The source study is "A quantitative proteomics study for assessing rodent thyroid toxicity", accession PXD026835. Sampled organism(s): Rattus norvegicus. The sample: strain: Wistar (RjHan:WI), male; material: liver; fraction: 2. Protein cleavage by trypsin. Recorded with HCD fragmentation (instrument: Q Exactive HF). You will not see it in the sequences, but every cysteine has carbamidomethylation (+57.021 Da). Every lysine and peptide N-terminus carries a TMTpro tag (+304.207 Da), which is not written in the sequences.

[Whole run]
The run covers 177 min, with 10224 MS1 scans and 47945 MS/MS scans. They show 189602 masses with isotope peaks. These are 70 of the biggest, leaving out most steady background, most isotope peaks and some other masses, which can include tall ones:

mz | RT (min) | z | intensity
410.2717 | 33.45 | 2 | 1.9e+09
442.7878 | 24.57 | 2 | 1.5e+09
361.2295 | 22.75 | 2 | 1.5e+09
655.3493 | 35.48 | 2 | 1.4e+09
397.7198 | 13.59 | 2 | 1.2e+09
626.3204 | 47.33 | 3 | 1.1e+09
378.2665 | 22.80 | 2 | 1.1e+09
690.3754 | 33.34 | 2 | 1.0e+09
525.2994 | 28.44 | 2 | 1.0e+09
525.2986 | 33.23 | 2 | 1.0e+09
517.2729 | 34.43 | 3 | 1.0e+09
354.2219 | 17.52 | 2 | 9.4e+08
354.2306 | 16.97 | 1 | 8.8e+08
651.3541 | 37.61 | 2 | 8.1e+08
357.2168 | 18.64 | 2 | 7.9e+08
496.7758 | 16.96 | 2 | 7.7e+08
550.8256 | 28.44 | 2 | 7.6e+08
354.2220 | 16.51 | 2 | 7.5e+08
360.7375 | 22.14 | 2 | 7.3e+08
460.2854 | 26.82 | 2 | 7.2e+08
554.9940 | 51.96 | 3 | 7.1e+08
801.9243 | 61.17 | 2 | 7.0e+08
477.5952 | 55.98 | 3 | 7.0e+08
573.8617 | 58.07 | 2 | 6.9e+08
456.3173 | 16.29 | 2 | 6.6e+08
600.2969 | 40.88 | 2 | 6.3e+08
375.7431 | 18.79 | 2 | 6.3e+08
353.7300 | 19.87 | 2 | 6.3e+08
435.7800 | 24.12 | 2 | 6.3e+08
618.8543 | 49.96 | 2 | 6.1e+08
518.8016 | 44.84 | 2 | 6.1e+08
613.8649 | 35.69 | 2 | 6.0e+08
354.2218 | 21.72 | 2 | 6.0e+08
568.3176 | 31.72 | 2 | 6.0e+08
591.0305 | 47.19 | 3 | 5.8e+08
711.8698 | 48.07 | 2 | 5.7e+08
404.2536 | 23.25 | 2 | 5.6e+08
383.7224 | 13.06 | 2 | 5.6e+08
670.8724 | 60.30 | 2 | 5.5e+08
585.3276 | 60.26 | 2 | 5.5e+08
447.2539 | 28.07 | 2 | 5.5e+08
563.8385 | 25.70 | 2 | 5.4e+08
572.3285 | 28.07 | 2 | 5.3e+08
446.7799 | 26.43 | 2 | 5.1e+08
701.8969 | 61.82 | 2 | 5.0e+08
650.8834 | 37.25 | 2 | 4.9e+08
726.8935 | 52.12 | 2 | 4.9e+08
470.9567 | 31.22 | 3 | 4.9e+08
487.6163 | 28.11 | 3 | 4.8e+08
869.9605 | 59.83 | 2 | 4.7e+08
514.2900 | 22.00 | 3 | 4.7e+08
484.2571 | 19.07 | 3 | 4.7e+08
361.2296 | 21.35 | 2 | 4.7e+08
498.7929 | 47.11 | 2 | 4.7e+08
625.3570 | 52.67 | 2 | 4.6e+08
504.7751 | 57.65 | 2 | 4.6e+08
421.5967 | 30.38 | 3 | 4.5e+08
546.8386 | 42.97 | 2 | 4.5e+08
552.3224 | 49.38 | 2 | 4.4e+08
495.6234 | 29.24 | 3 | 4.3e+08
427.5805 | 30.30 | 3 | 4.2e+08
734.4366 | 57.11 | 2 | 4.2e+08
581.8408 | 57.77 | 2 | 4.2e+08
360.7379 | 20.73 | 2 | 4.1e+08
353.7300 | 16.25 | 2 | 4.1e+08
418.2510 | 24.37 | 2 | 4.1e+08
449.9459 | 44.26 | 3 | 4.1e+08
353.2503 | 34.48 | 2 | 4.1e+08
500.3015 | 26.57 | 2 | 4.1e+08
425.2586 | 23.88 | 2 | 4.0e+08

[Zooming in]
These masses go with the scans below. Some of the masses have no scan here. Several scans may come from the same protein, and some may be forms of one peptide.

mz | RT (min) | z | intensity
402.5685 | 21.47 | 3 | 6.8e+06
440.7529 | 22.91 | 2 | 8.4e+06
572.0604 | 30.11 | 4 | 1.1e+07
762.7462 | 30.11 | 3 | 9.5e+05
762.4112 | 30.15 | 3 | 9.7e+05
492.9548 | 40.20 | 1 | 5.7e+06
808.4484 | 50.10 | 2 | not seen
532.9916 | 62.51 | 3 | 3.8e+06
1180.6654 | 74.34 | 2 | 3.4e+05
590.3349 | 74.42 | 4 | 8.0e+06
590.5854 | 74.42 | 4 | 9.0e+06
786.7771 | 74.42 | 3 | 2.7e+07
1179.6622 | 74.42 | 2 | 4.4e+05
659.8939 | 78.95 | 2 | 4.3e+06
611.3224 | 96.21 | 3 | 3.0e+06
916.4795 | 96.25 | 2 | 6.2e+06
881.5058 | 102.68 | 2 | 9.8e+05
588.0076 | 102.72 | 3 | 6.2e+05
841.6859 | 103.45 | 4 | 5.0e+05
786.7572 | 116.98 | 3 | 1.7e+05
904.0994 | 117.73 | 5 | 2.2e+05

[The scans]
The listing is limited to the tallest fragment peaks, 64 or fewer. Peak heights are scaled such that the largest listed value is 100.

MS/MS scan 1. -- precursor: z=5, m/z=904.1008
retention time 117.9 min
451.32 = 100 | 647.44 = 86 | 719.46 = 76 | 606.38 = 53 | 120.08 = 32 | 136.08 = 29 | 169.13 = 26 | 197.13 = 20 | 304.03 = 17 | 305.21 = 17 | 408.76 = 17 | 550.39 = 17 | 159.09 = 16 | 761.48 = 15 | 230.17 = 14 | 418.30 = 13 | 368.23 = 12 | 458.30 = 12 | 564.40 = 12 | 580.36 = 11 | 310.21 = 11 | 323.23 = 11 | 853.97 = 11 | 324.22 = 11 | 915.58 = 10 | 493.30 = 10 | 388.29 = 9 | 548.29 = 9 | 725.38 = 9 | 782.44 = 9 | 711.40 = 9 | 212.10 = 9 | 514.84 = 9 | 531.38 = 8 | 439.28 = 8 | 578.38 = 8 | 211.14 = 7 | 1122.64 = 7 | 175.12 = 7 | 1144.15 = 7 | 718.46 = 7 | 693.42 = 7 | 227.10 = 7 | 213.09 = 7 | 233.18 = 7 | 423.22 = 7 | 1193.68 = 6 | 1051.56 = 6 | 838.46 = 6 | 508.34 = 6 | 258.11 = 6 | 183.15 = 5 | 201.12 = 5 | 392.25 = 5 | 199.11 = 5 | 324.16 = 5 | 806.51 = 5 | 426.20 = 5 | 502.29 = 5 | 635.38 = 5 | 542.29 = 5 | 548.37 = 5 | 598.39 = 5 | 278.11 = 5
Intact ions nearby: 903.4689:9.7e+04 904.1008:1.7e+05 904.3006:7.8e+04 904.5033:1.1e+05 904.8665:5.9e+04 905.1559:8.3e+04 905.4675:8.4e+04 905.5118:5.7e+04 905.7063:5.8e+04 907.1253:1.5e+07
Top hit: STLIPVLSSVQNLAHPPEVVLTDFQTLDGSQYNPVK selected as M+1, probability 90%
Protein: Bifunctional coenzyme A synthase (Coasy, Q5XIA5)
Marked peaks:
- y1, 451.32
- y3, 647.44
- b4, 719.46
- b3, 606.38
- Imm-F, 120.08
- Imm-Y, 136.08
- internal-PV-CO, 169.13
- internal-PV, 197.13
- cleaved tag, 305.21
- y2, 550.39
- y4, 761.48
- internal-IPV, 310.21
- y3²⁺, 324.22
- b6, 915.58
- b2, 493.30
- internal-NP, 212.10
- a3, 578.38
- internal-IP, 211.14
- b19²⁺, 1144.15
- internal-PE, 227.10
- internal-PPEV, 423.22
- b20²⁺, 1193.68
- internal-IP-CO, 183.15
- internal-LS, 201.12
- b1, 392.25
- internal-PE-CO, 199.11
- internal-PPE, 324.16
- internal-PPEVVL, 635.38
- internal-YN, 278.11

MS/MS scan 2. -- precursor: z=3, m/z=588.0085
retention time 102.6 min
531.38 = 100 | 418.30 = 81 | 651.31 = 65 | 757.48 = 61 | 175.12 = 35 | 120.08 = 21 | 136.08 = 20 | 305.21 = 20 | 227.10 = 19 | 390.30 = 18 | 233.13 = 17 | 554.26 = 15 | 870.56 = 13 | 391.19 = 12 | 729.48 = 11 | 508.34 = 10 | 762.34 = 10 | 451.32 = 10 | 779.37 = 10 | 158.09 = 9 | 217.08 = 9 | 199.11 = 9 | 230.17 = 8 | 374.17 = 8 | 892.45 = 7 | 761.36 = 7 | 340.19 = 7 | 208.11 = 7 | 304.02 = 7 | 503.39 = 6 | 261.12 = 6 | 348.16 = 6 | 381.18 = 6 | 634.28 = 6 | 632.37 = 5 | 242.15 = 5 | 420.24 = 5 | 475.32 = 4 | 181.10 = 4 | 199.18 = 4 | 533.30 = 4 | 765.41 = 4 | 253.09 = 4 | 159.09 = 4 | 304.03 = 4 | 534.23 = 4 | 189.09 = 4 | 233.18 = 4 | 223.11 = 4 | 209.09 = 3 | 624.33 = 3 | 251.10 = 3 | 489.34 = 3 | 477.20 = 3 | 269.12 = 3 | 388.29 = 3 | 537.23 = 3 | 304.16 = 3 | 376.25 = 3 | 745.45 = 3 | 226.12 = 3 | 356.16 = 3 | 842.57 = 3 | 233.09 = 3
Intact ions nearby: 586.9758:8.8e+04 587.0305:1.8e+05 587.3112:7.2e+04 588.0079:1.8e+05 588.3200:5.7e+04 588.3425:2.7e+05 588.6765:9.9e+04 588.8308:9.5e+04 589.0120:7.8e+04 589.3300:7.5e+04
Top hit: LLPELLQPYSER, probability 99%
Protein: Bifunctional coenzyme A synthase (Coasy, Q5XIA5)
Marked peaks:
- b2, 531.38
- b1, 418.30
- y5, 651.31
- b4, 757.48
- y1, 175.12
- Imm-Y, 136.08
- cleaved tag, 305.21
- internal-PE, 227.10
- a1, 390.30
- internal-PY-CO, 233.13
- y4, 554.26
- b5, 870.56
- y3, 391.19
- a4, 729.48
- y6-NH3, 762.34
- y6, 779.37
- y1-NH3, 158.09
- internal-SE, 217.08
- internal-PE-CO, 199.11
- y3-NH3, 374.17
- y7, 892.45
- y6-H2O, 761.36
- internal-LPE, 340.19
- a2, 503.39
- internal-PY, 261.12
- internal-PYS, 348.16
- y6-H2O²⁺, 381.18
- y5-NH3, 634.28
- internal-LQ, 242.15
- internal-SE-CO, 189.09
- internal-YS-CO, 223.11
- internal-PE-H2O, 209.09
- internal-YS, 251.10
- internal-PYSE, 477.20
- y4-NH3, 537.23
- y2, 304.16
- internal-QP, 226.12
- a5, 842.57
- internal-YS-H2O, 233.09

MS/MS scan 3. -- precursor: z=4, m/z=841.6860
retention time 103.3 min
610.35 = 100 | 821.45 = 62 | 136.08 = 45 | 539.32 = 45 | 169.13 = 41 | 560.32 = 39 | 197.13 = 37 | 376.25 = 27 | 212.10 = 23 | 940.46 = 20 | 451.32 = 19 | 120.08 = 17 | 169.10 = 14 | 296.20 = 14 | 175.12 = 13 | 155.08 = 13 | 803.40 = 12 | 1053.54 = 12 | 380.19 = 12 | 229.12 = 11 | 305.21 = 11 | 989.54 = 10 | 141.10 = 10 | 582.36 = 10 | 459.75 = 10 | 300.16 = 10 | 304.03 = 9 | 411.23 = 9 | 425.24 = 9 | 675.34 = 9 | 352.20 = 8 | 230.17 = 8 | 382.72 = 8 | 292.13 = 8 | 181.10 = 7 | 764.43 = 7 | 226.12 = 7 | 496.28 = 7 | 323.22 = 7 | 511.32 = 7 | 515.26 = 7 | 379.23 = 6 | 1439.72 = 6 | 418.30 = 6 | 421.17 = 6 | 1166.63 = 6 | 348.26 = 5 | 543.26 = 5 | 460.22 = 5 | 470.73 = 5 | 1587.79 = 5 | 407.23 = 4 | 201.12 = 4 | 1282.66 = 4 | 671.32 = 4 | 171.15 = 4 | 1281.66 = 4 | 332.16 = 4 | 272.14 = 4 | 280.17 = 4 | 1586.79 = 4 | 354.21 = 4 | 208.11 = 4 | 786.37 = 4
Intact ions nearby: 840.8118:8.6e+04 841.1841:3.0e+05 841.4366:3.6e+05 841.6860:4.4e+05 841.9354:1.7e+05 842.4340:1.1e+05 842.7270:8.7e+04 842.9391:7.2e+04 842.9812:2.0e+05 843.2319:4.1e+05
Top hit: AYAPGGPAYQPVVEAFGTDILHQDGTINR selected as M+2, probability 99%
Protein: Bifunctional coenzyme A synthase (Coasy, Q5XIA5)
Marked peaks:
- b3, 610.35
- b6, 821.45
- Imm-Y, 136.08
- b2, 539.32
- internal-PV-CO, 169.13
- y5, 560.32
- internal-PV, 197.13
- b1, 376.25
- internal-PGG, 212.10
- y8, 940.46
- Imm-F, 120.08
- internal-AP, 169.10
- internal-PVV, 296.20
- y1, 175.12
- internal-PG, 155.08
- y7, 803.40
- y9, 1053.54
- internal-PGGPA, 380.19
- internal-VE, 229.12
- cleaved tag, 305.21
- b8, 989.54
- internal-AP-CO, 141.10
- a3, 582.36
- internal-VEA, 300.16
- internal-PVVE, 425.24
- y6, 675.34
- internal-YQ, 292.13
- b5, 764.43
- internal-QP, 226.12
- internal-PVVEA, 496.28
- a2, 511.32
- y13, 1439.72
- internal-FGTD, 421.17
- y10, 1166.63
- a1, 348.26
- internal-PGGPAY, 543.26
- internal-PAYQ, 460.22
- y8²⁺, 470.73
- y14 13C, 1587.79
- internal-VE-CO, 201.12
- y11 13C, 1282.66
- y11, 1281.66
- internal-YAP, 332.16
- y2-NH3, 272.14
- y14, 1586.79
- y7-NH3, 786.37

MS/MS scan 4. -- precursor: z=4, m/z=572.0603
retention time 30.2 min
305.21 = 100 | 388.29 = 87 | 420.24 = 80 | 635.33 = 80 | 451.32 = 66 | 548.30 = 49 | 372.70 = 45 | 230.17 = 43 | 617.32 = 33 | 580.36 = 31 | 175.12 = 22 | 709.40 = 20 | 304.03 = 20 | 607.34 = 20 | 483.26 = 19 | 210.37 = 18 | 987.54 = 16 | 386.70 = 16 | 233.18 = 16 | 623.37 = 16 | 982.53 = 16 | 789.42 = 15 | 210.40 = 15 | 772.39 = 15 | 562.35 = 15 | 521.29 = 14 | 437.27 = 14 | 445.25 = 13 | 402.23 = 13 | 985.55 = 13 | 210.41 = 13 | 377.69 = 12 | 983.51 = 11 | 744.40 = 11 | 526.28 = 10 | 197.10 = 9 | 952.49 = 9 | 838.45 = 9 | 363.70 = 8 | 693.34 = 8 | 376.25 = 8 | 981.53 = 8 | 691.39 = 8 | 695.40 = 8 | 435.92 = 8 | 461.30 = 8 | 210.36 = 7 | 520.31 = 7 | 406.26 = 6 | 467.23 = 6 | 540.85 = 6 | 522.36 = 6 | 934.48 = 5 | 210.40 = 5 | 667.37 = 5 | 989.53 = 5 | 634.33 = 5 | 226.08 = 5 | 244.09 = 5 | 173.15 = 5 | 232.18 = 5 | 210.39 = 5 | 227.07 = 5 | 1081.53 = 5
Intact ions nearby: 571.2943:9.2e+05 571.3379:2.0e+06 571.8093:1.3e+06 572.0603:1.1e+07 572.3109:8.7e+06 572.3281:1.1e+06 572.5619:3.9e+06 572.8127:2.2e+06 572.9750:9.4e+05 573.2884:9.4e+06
Top hit: DQSHKENEEEK, probability 99%
Protein: Bifunctional coenzyme A synthase (Coasy, Q5XIA5)
Marked peaks:
- cleaved tag, 305.21
- b1, 420.24
- b3, 635.33
- y1, 451.32
- b2, 548.30
- b3-H2O, 617.32
- y2, 580.36
- y3, 709.40
- a3, 607.34
- b7³⁺, 483.26
- b4²⁺, 386.70
- b4, 772.39
- y2-H2O, 562.35
- b6³⁺, 445.25
- b5³⁺, 402.23
- b4-H2O²⁺, 377.69
- a4, 744.40
- b8³⁺, 526.28
- y5, 952.49
- y4, 838.45
- y3-H2O, 691.39
- a2, 520.31
- y5-H2O, 934.48
- b6²⁺, 667.37
- internal-EN-H2O, 226.08
- internal-EN, 244.09
- y6, 1081.53

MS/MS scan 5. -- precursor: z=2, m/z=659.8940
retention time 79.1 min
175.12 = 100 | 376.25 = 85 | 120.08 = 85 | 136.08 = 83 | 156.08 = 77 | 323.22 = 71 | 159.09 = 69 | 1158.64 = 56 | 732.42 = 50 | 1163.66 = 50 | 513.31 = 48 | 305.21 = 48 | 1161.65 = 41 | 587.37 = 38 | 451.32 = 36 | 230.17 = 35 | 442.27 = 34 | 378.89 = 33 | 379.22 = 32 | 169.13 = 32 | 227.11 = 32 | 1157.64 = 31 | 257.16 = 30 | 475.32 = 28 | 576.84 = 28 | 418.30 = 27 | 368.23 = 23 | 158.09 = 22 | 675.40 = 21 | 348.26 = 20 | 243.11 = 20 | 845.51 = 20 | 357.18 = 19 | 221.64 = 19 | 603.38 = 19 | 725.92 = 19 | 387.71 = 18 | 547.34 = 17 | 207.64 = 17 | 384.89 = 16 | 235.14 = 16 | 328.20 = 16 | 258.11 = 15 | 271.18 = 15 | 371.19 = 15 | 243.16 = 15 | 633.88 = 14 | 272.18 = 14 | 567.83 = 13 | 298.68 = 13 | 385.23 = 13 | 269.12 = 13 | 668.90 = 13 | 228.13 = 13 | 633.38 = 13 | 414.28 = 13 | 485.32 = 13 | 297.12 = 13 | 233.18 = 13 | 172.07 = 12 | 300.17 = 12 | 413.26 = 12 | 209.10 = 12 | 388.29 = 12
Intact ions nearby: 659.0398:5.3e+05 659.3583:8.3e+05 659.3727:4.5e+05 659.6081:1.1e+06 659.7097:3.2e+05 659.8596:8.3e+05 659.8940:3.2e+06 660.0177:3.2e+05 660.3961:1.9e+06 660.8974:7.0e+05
Top hit: AVQELWLR, probability 99%
Protein: Enoyl-CoA delta isomerase 1, mitochondrial (Eci1, P23965)
Marked peaks:
- y1, 175.12
- b1, 376.25
- Imm-W, 159.09
- b4, 732.42
- cleaved tag, 305.21
- y4, 587.37
- b2, 475.32
- y1-NH3, 158.09
- a1, 348.26
- b5, 845.51
- internal-VQE, 357.18
- b3, 603.38
- y2-NH3, 271.18
- internal-QEL, 371.19
- internal-LWL, 413.26

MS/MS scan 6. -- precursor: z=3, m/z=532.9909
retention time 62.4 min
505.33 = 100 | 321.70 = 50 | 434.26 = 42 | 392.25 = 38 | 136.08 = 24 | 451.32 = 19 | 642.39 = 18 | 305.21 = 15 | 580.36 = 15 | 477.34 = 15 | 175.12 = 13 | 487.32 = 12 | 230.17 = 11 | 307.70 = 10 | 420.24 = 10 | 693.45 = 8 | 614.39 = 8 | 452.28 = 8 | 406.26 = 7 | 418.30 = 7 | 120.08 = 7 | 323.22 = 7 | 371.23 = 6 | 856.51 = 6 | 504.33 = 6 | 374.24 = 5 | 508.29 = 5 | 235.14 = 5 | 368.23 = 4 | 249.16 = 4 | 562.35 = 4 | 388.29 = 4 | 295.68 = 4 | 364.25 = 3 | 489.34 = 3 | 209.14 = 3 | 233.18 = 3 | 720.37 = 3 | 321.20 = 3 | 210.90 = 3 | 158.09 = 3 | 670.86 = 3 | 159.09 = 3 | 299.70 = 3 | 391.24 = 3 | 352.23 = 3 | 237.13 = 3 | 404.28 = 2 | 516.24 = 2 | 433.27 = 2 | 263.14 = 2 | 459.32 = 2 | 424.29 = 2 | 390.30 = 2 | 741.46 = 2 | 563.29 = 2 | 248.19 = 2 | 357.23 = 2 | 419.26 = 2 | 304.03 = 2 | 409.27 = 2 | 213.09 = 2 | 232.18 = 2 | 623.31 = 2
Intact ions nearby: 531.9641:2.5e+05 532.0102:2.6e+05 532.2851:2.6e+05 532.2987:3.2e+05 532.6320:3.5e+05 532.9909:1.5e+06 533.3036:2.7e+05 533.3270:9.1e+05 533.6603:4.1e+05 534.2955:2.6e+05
Top hit: SLHVYLEK, probability 99%
Protein: Enoyl-CoA delta isomerase 1, mitochondrial (Eci1, P23965)
Marked peaks:
- b2, 505.33
- b3²⁺, 321.70
- b1, 392.25
- Imm-Y, 136.08
- y1, 451.32
- b3, 642.39
- cleaved tag, 305.21
- y2, 580.36
- a2, 477.34
- b2-H2O, 487.32
- y4-NH3²⁺, 420.24
- y3, 693.45
- a3, 614.39
- b4²⁺, 371.23
- y4, 856.51
- internal-VY-CO, 235.14
- y2-H2O, 562.35
- a1, 364.25
- internal-HV-CO, 209.14
- internal-HV, 237.13
- internal-VY, 263.14
- b4, 741.46

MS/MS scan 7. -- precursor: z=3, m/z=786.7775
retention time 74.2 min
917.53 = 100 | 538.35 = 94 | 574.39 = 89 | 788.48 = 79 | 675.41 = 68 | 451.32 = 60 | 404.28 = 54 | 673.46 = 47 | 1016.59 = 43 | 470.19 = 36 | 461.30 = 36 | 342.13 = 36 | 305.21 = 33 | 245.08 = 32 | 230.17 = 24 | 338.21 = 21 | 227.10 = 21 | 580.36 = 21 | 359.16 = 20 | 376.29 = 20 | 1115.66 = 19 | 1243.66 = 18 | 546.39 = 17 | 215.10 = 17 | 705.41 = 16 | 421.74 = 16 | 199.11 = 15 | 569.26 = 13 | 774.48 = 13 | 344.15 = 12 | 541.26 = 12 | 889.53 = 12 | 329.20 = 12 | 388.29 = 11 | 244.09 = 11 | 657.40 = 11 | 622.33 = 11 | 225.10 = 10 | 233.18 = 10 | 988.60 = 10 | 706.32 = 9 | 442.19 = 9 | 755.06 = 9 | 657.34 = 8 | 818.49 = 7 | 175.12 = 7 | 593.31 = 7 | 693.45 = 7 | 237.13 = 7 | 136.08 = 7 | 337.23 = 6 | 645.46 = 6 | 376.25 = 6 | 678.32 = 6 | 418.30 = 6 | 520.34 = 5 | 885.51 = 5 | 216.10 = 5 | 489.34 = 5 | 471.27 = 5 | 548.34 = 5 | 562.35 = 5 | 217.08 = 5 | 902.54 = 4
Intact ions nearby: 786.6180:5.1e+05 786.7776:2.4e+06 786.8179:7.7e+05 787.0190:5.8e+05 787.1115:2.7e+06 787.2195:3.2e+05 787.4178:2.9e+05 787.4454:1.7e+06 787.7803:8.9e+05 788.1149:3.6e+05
Top hit: VGLVDEVVPEDQVHSK, probability 99%
Protein: Enoyl-CoA delta isomerase 1, mitochondrial (Eci1, P23965)
Marked peaks:
- b6, 917.53
- y2, 538.35
- b3, 574.39
- b5, 788.48
- y3, 675.41
- y1, 451.32
- b1, 404.28
- b4, 673.46
- b7, 1016.59
- internal-PEDQ, 470.19
- b2, 461.30
- internal-PED, 342.13
- cleaved tag, 305.21
- internal-DE, 245.08
- y3²⁺, 338.21
- internal-PE, 227.10
- a1, 376.29
- b8, 1115.66
- y8, 1243.66
- a3, 546.39
- internal-VD, 215.10
- internal-PE-CO, 199.11
- internal-PEDQV, 569.26
- y4, 774.48
- internal-VDE, 344.15
- a6, 889.53
- y3-H2O²⁺, 329.20
- internal-DQ, 244.09
- y3-H2O, 657.40
- y8²⁺, 622.33
- internal-HS, 225.10
- a7, 988.60
- internal-PEDQVH, 706.32
- internal-VH, 237.13
- a4, 645.46
- y2-H2O, 520.34
- y5-NH3, 885.51
- internal-DQ-CO, 216.10
- internal-DE-CO, 217.08
- y5, 902.54

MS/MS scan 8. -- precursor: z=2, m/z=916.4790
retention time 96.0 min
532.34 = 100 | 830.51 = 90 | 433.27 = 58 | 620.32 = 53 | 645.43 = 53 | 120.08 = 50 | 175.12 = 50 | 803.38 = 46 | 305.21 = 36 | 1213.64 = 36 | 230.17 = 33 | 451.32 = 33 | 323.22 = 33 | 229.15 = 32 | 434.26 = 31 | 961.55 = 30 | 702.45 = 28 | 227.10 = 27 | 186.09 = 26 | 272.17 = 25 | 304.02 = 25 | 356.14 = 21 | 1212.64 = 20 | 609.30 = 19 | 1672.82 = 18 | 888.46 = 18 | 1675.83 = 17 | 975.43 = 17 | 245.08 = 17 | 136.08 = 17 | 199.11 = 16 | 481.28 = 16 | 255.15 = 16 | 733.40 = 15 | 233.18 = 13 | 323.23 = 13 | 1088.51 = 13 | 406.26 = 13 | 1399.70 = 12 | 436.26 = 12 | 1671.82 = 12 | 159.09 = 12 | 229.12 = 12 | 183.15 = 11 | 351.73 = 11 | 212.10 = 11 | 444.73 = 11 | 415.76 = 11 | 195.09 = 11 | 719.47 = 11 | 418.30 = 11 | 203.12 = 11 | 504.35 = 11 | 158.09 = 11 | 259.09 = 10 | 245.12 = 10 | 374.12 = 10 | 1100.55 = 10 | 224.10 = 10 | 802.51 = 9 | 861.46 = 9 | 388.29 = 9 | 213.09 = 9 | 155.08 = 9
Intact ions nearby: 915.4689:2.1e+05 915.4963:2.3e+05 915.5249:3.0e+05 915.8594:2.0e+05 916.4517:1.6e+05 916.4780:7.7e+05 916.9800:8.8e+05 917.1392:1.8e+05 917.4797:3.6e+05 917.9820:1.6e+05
Top hit: EADIQNFTSFISR, probability 90%
Protein: Enoyl-CoA delta isomerase 1, mitochondrial (Eci1, P23965)
Marked peaks:
- b3, 620.32
- Imm-F, 120.08
- y1, 175.12
- cleaved tag, 305.21
- b1, 434.26
- y10, 1212.64
- b4, 733.40
- a1, 406.26
- y1-NH3, 158.09
- y2-NH3, 245.12
- b5, 861.46

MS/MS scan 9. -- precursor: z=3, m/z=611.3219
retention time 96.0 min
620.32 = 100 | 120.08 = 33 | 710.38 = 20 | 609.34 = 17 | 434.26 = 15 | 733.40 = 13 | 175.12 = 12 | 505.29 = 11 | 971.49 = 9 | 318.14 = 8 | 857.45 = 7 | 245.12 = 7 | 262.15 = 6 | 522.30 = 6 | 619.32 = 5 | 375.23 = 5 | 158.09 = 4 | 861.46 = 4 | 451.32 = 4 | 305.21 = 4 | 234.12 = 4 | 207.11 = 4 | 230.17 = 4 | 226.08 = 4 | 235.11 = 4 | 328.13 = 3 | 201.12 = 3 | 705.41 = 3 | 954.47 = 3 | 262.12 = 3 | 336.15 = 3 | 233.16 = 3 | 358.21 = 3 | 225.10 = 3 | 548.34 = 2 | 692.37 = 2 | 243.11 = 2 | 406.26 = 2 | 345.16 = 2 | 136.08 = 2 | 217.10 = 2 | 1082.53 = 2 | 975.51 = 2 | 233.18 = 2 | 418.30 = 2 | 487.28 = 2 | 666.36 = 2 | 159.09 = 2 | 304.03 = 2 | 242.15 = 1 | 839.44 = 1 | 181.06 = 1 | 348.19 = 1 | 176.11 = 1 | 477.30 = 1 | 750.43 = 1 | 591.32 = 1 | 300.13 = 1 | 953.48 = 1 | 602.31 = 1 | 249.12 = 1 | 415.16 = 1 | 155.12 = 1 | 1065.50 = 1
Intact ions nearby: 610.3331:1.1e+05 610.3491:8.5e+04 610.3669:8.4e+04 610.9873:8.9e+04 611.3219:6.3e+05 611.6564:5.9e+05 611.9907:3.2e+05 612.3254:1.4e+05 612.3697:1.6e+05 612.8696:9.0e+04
The same neutral mass as scan 8, at another charge and at about the same time. Recurring here: scan 8's b1, b3, b4, b5 and y1.
Top hit: EADIQNFTSFISR, probability 99%
Protein: Enoyl-CoA delta isomerase 1, mitochondrial (Eci1, P23965)
Marked peaks:
- b3, 620.32
- Imm-F, 120.08
- y6, 710.38
- y5, 609.34
- b1, 434.26
- b4, 733.40
- y1, 175.12
- b2, 505.29
- y8, 971.49
- internal-FTS-H2O, 318.14
- y7, 857.45
- y2-NH3, 245.12
- y2, 262.15
- y4, 522.30
- y3, 375.23
- y1-NH3, 158.09
- b5, 861.46
- cleaved tag, 305.21
- internal-NF-CO, 234.12
- internal-SF-CO, 207.11
- internal-SF, 235.11
- internal-IS, 201.12
- a4, 705.41
- y8-NH3, 954.47
- internal-NF, 262.12
- internal-FTS, 336.15
- y3-NH3, 358.21
- y6-H2O, 692.37
- internal-QN, 243.11
- a1, 406.26
- internal-SF-H2O, 217.10
- y9-NH3, 1082.53
- b6, 975.51
- b2-H2O, 487.28
- internal-IQ, 242.15
- y7-H2O, 839.44
- internal-SFI, 348.19
- a2, 477.30
- y5-H2O, 591.32
- y8-H2O, 953.48
- b3-H2O, 602.31
- internal-FT, 249.12

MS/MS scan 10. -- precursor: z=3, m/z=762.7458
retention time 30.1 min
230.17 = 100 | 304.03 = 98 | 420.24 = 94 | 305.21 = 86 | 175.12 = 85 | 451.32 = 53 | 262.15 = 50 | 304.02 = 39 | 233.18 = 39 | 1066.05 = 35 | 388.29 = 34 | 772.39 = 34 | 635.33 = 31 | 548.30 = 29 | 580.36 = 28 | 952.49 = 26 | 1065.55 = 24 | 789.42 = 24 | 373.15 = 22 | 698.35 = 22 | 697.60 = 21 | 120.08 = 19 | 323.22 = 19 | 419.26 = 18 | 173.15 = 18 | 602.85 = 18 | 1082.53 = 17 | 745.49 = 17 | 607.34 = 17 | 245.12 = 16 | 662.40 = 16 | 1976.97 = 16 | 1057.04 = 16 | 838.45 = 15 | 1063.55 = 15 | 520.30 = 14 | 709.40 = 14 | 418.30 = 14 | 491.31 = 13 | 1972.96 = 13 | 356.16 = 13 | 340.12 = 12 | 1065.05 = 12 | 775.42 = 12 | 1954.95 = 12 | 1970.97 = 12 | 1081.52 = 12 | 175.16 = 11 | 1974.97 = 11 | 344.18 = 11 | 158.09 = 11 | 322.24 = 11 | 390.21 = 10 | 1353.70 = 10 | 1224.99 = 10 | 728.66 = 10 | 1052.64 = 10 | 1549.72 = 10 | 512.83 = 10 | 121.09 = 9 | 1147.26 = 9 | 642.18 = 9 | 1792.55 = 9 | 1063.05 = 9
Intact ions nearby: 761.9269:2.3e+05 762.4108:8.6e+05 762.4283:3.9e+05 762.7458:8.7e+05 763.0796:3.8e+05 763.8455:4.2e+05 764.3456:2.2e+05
Top hit: DQSHKENEEEK selected as M+1, probability 99%
Protein: Bifunctional coenzyme A synthase (Coasy, Q5XIA5)
Marked peaks:
- b1, 420.24
- cleaved tag, 305.21
- y1, 451.32
- b4, 772.39
- b3, 635.33
- b2, 548.30
- y2, 580.36
- y5, 952.49
- b5²⁺, 602.85
- y6 13C, 1082.53
- a3, 607.34
- y4, 838.45
- a2, 520.30
- y3, 709.40
- y6, 1081.52

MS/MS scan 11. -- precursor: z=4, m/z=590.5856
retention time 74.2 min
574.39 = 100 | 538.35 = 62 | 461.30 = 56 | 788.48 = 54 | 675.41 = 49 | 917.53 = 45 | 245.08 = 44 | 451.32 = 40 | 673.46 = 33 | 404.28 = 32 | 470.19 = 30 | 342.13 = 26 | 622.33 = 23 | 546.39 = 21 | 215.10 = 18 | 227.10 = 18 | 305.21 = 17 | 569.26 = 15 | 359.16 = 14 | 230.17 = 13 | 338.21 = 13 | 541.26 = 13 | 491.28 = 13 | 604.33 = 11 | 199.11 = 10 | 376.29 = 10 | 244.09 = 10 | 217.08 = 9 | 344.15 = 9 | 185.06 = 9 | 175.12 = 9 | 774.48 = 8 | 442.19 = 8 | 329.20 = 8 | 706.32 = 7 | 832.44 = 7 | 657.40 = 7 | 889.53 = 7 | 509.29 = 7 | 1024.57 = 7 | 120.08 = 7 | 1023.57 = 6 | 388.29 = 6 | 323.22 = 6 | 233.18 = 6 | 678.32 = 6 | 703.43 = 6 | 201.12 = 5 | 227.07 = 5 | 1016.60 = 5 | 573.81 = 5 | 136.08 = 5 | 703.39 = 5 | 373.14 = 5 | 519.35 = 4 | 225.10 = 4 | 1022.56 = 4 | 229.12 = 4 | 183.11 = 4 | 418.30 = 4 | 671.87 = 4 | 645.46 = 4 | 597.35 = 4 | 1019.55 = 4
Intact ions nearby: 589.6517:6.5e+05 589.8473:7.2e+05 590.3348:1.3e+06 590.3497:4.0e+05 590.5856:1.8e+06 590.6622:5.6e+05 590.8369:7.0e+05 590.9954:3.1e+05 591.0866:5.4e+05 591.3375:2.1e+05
Top hit: VGLVDEVVPEDQVHSK selected as M+1, probability 99%
Protein: Enoyl-CoA delta isomerase 1, mitochondrial (Eci1, P23965)
Marked peaks:
- b3, 574.39
- y2, 538.35
- b2, 461.30
- b5, 788.48
- y3, 675.41
- b6, 917.53
- internal-DE, 245.08
- y1, 451.32
- b4, 673.46
- b1, 404.28
- internal-PEDQ, 470.19
- internal-PED, 342.13
- y8²⁺, 622.33
- a3, 546.39
- internal-VD, 215.10
- internal-PE, 227.10
- cleaved tag, 305.21
- internal-PEDQV, 569.26
- y3²⁺, 338.21
- internal-PE-CO, 199.11
- a1, 376.29
- internal-DQ, 244.09
- internal-DE-CO, 217.08
- internal-VDE, 344.15
- y4, 774.48
- y3-H2O²⁺, 329.20
- internal-PEDQVH, 706.32
- y3-H2O, 657.40
- a6, 889.53
- y6²⁺, 509.29
- internal-EV-CO, 201.12
- internal-DE-H2O, 227.07
- b7, 1016.60
- y7²⁺, 573.81
- internal-EDQ, 373.14
- internal-HS, 225.10
- internal-EV, 229.12
- y9²⁺, 671.87
- a4, 645.46

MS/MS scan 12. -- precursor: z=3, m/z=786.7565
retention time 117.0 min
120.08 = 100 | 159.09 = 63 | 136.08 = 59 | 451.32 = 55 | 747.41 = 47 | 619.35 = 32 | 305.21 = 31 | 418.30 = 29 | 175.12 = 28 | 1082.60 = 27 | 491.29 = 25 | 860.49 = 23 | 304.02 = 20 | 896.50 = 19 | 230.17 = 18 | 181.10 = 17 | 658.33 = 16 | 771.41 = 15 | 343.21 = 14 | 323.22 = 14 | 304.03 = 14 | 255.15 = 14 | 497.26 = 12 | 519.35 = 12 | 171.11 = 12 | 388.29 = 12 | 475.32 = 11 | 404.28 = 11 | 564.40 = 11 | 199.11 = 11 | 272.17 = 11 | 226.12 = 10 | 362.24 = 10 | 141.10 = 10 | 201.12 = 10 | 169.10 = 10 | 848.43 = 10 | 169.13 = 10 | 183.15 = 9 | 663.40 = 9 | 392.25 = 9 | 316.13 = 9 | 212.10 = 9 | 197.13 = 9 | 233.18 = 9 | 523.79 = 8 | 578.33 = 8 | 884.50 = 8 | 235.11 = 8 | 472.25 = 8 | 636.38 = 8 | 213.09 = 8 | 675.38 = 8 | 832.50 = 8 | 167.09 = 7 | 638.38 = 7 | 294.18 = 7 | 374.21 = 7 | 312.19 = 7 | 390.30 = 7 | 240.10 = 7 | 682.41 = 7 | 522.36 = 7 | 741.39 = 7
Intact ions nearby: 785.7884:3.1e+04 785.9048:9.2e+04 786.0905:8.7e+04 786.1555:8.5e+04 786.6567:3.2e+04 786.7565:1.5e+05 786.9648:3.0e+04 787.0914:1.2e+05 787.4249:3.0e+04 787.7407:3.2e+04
Top hit: WQQLWETPTILWEAPR, probability 99%
Protein: Lipase maturation factor 2 (Lmf2, A1L1J9)
Marked peaks:
- Imm-W, 159.09
- b3, 747.41
- b2, 619.35
- cleaved tag, 305.21
- y1, 175.12
- y9, 1082.60
- b1, 491.29
- b4, 860.49
- y5, 658.33
- y6, 771.41
- y3, 343.21
- y2-NH3, 255.15
- y2, 272.17
- y7, 884.50
- y4, 472.25
- a4, 832.50
- internal-PTI-H2O, 294.18
- internal-PTI, 312.19

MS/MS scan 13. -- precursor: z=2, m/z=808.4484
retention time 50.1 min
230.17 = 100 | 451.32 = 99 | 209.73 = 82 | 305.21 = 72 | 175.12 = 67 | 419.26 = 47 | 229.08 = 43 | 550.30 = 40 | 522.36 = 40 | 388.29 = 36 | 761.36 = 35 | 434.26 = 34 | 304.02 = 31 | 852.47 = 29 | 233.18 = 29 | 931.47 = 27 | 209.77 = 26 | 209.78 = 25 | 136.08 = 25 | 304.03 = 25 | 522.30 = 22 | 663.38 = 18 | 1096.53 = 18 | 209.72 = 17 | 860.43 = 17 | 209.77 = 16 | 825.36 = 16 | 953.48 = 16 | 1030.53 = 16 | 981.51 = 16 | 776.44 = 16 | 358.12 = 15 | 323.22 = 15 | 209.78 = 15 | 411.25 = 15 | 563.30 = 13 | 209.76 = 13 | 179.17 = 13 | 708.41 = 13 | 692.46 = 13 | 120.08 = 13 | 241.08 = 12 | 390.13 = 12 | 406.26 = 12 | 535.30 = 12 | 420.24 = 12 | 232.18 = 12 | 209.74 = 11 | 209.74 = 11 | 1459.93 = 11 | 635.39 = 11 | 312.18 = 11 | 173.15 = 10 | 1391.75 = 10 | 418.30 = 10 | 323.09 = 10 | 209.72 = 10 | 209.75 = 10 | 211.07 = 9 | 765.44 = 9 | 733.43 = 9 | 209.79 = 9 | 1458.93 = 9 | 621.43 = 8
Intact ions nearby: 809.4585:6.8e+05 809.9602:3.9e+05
Top hit: EEM(+15.99)DVAVAK, probability 99%
Protein: Bifunctional coenzyme A synthase (Coasy, Q5XIA5)
Marked peaks:
- y1, 451.32
- cleaved tag, 305.21
- y2, 522.36
- b4-CH4SO, 761.36
- b1, 434.26
- b6-CH4SO, 931.47
- b5-CH4SO, 860.43
- b4, 825.36
- b7-CH4SO, 1030.53
- prec-CH4SO²⁺, 776.44
- b2, 563.30
- y4, 692.46
- a1, 406.26
- a2, 535.30
- y3, 621.43

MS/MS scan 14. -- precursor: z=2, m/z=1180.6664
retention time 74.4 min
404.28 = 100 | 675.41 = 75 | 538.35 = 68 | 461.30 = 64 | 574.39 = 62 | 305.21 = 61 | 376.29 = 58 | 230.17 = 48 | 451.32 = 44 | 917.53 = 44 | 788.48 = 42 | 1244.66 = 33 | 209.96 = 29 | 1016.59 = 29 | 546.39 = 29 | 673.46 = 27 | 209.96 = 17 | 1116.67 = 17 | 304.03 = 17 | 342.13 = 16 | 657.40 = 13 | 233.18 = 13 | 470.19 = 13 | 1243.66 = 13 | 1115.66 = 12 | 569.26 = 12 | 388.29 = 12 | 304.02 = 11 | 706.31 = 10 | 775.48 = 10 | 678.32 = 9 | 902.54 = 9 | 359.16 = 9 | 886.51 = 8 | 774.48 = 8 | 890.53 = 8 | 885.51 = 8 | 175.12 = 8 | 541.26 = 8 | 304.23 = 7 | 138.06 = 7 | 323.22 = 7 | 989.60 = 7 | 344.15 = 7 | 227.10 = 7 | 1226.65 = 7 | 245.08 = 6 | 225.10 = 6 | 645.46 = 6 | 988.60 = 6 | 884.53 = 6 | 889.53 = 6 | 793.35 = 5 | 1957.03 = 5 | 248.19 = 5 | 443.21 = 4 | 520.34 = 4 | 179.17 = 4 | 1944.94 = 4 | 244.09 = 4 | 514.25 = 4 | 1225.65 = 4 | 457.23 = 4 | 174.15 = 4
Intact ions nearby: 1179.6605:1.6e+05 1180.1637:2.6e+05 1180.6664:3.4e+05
Top hit: VGLVDEVVPEDQVHSK selected as M+2, probability 99%
Protein: Enoyl-CoA delta isomerase 1, mitochondrial (Eci1, P23965)
Marked peaks:
- b1, 404.28
- y3, 675.41
- y2, 538.35
- b2, 461.30
- b3, 574.39
- cleaved tag, 305.21
- a1, 376.29
- y1, 451.32
- b6, 917.53
- b5, 788.48
- y8 13C, 1244.66
- b7, 1016.59
- a3, 546.39
- b4, 673.46
- b8 13C, 1116.67
- internal-PED, 342.13
- y3-H2O, 657.40
- internal-PEDQ, 470.19
- y8, 1243.66
- b8, 1115.66
- internal-PEDQV, 569.26
- internal-PEDQVH, 706.31
- y4 13C, 775.48
- y5, 902.54
- y5-NH3 13C, 886.51
- y4, 774.48
- a6 13C, 890.53
- y5-NH3, 885.51
- a7 13C, 989.60
- internal-VDE, 344.15
- internal-PE, 227.10
- y8-H2O 13C, 1226.65
- internal-DE, 245.08
- internal-HS, 225.10
- a4, 645.46
- a7, 988.60
- y5-H2O, 884.53
- a6, 889.53
- internal-VDEV, 443.21
- y2-H2O, 520.34
- internal-DQ, 244.09
- y8-H2O, 1225.65
- internal-LVDE, 457.23

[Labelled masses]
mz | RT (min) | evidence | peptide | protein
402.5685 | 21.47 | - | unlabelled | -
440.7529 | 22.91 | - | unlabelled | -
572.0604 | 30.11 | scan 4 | DQSHKENEEEK | Coasy
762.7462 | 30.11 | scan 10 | DQSHKENEEEK selected as M+1 | Coasy
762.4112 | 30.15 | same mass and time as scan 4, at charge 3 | DQSHKENEEEK | Coasy
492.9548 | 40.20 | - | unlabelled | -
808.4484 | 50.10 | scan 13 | EEM(+15.99)DVAVAK | Coasy
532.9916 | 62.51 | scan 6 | SLHVYLEK | Eci1
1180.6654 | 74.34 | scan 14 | VGLVDEVVPEDQVHSK selected as M+2 | Eci1
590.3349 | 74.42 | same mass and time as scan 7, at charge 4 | VGLVDEVVPEDQVHSK | Eci1
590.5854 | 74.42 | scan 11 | VGLVDEVVPEDQVHSK selected as M+1 | Eci1
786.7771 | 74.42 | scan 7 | VGLVDEVVPEDQVHSK | Eci1
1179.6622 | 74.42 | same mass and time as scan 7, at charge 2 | VGLVDEVVPEDQVHSK | Eci1
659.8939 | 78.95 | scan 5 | AVQELWLR | Eci1
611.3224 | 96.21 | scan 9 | EADIQNFTSFISR | Eci1
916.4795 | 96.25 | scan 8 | EADIQNFTSFISR | Eci1
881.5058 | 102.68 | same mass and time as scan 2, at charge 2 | LLPELLQPYSER | Coasy
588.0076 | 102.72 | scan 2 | LLPELLQPYSER | Coasy
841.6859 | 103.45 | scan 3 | AYAPGGPAYQPVVEAFGTDILHQDGTINR selected as M+2 | Coasy
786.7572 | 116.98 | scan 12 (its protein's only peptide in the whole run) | WQQLWETPTILWEAPR | Lmf2 (rests on one peptide)
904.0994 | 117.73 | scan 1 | STLIPVLSSVQNLAHPPEVVLTDFQTLDGSQYNPVK selected as M+1 | Coasy

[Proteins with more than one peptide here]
- Scans 1, 2, 3, 4, 10 and 13: 5 peptides of Bifunctional coenzyme A synthase (Coasy, Q5XIA5). These scans cover residues 94-129, 235-246, 319-329, 394-422 and 453-461 of its 563 residues.
- Scans 5, 6, 7, 8, 9, 11 and 14: 4 peptides of Enoyl-CoA delta isomerase 1, mitochondrial (Eci1, P23965). These scans cover residues 114-121, 207-222, 258-270 and 276-283 of its 289 residues.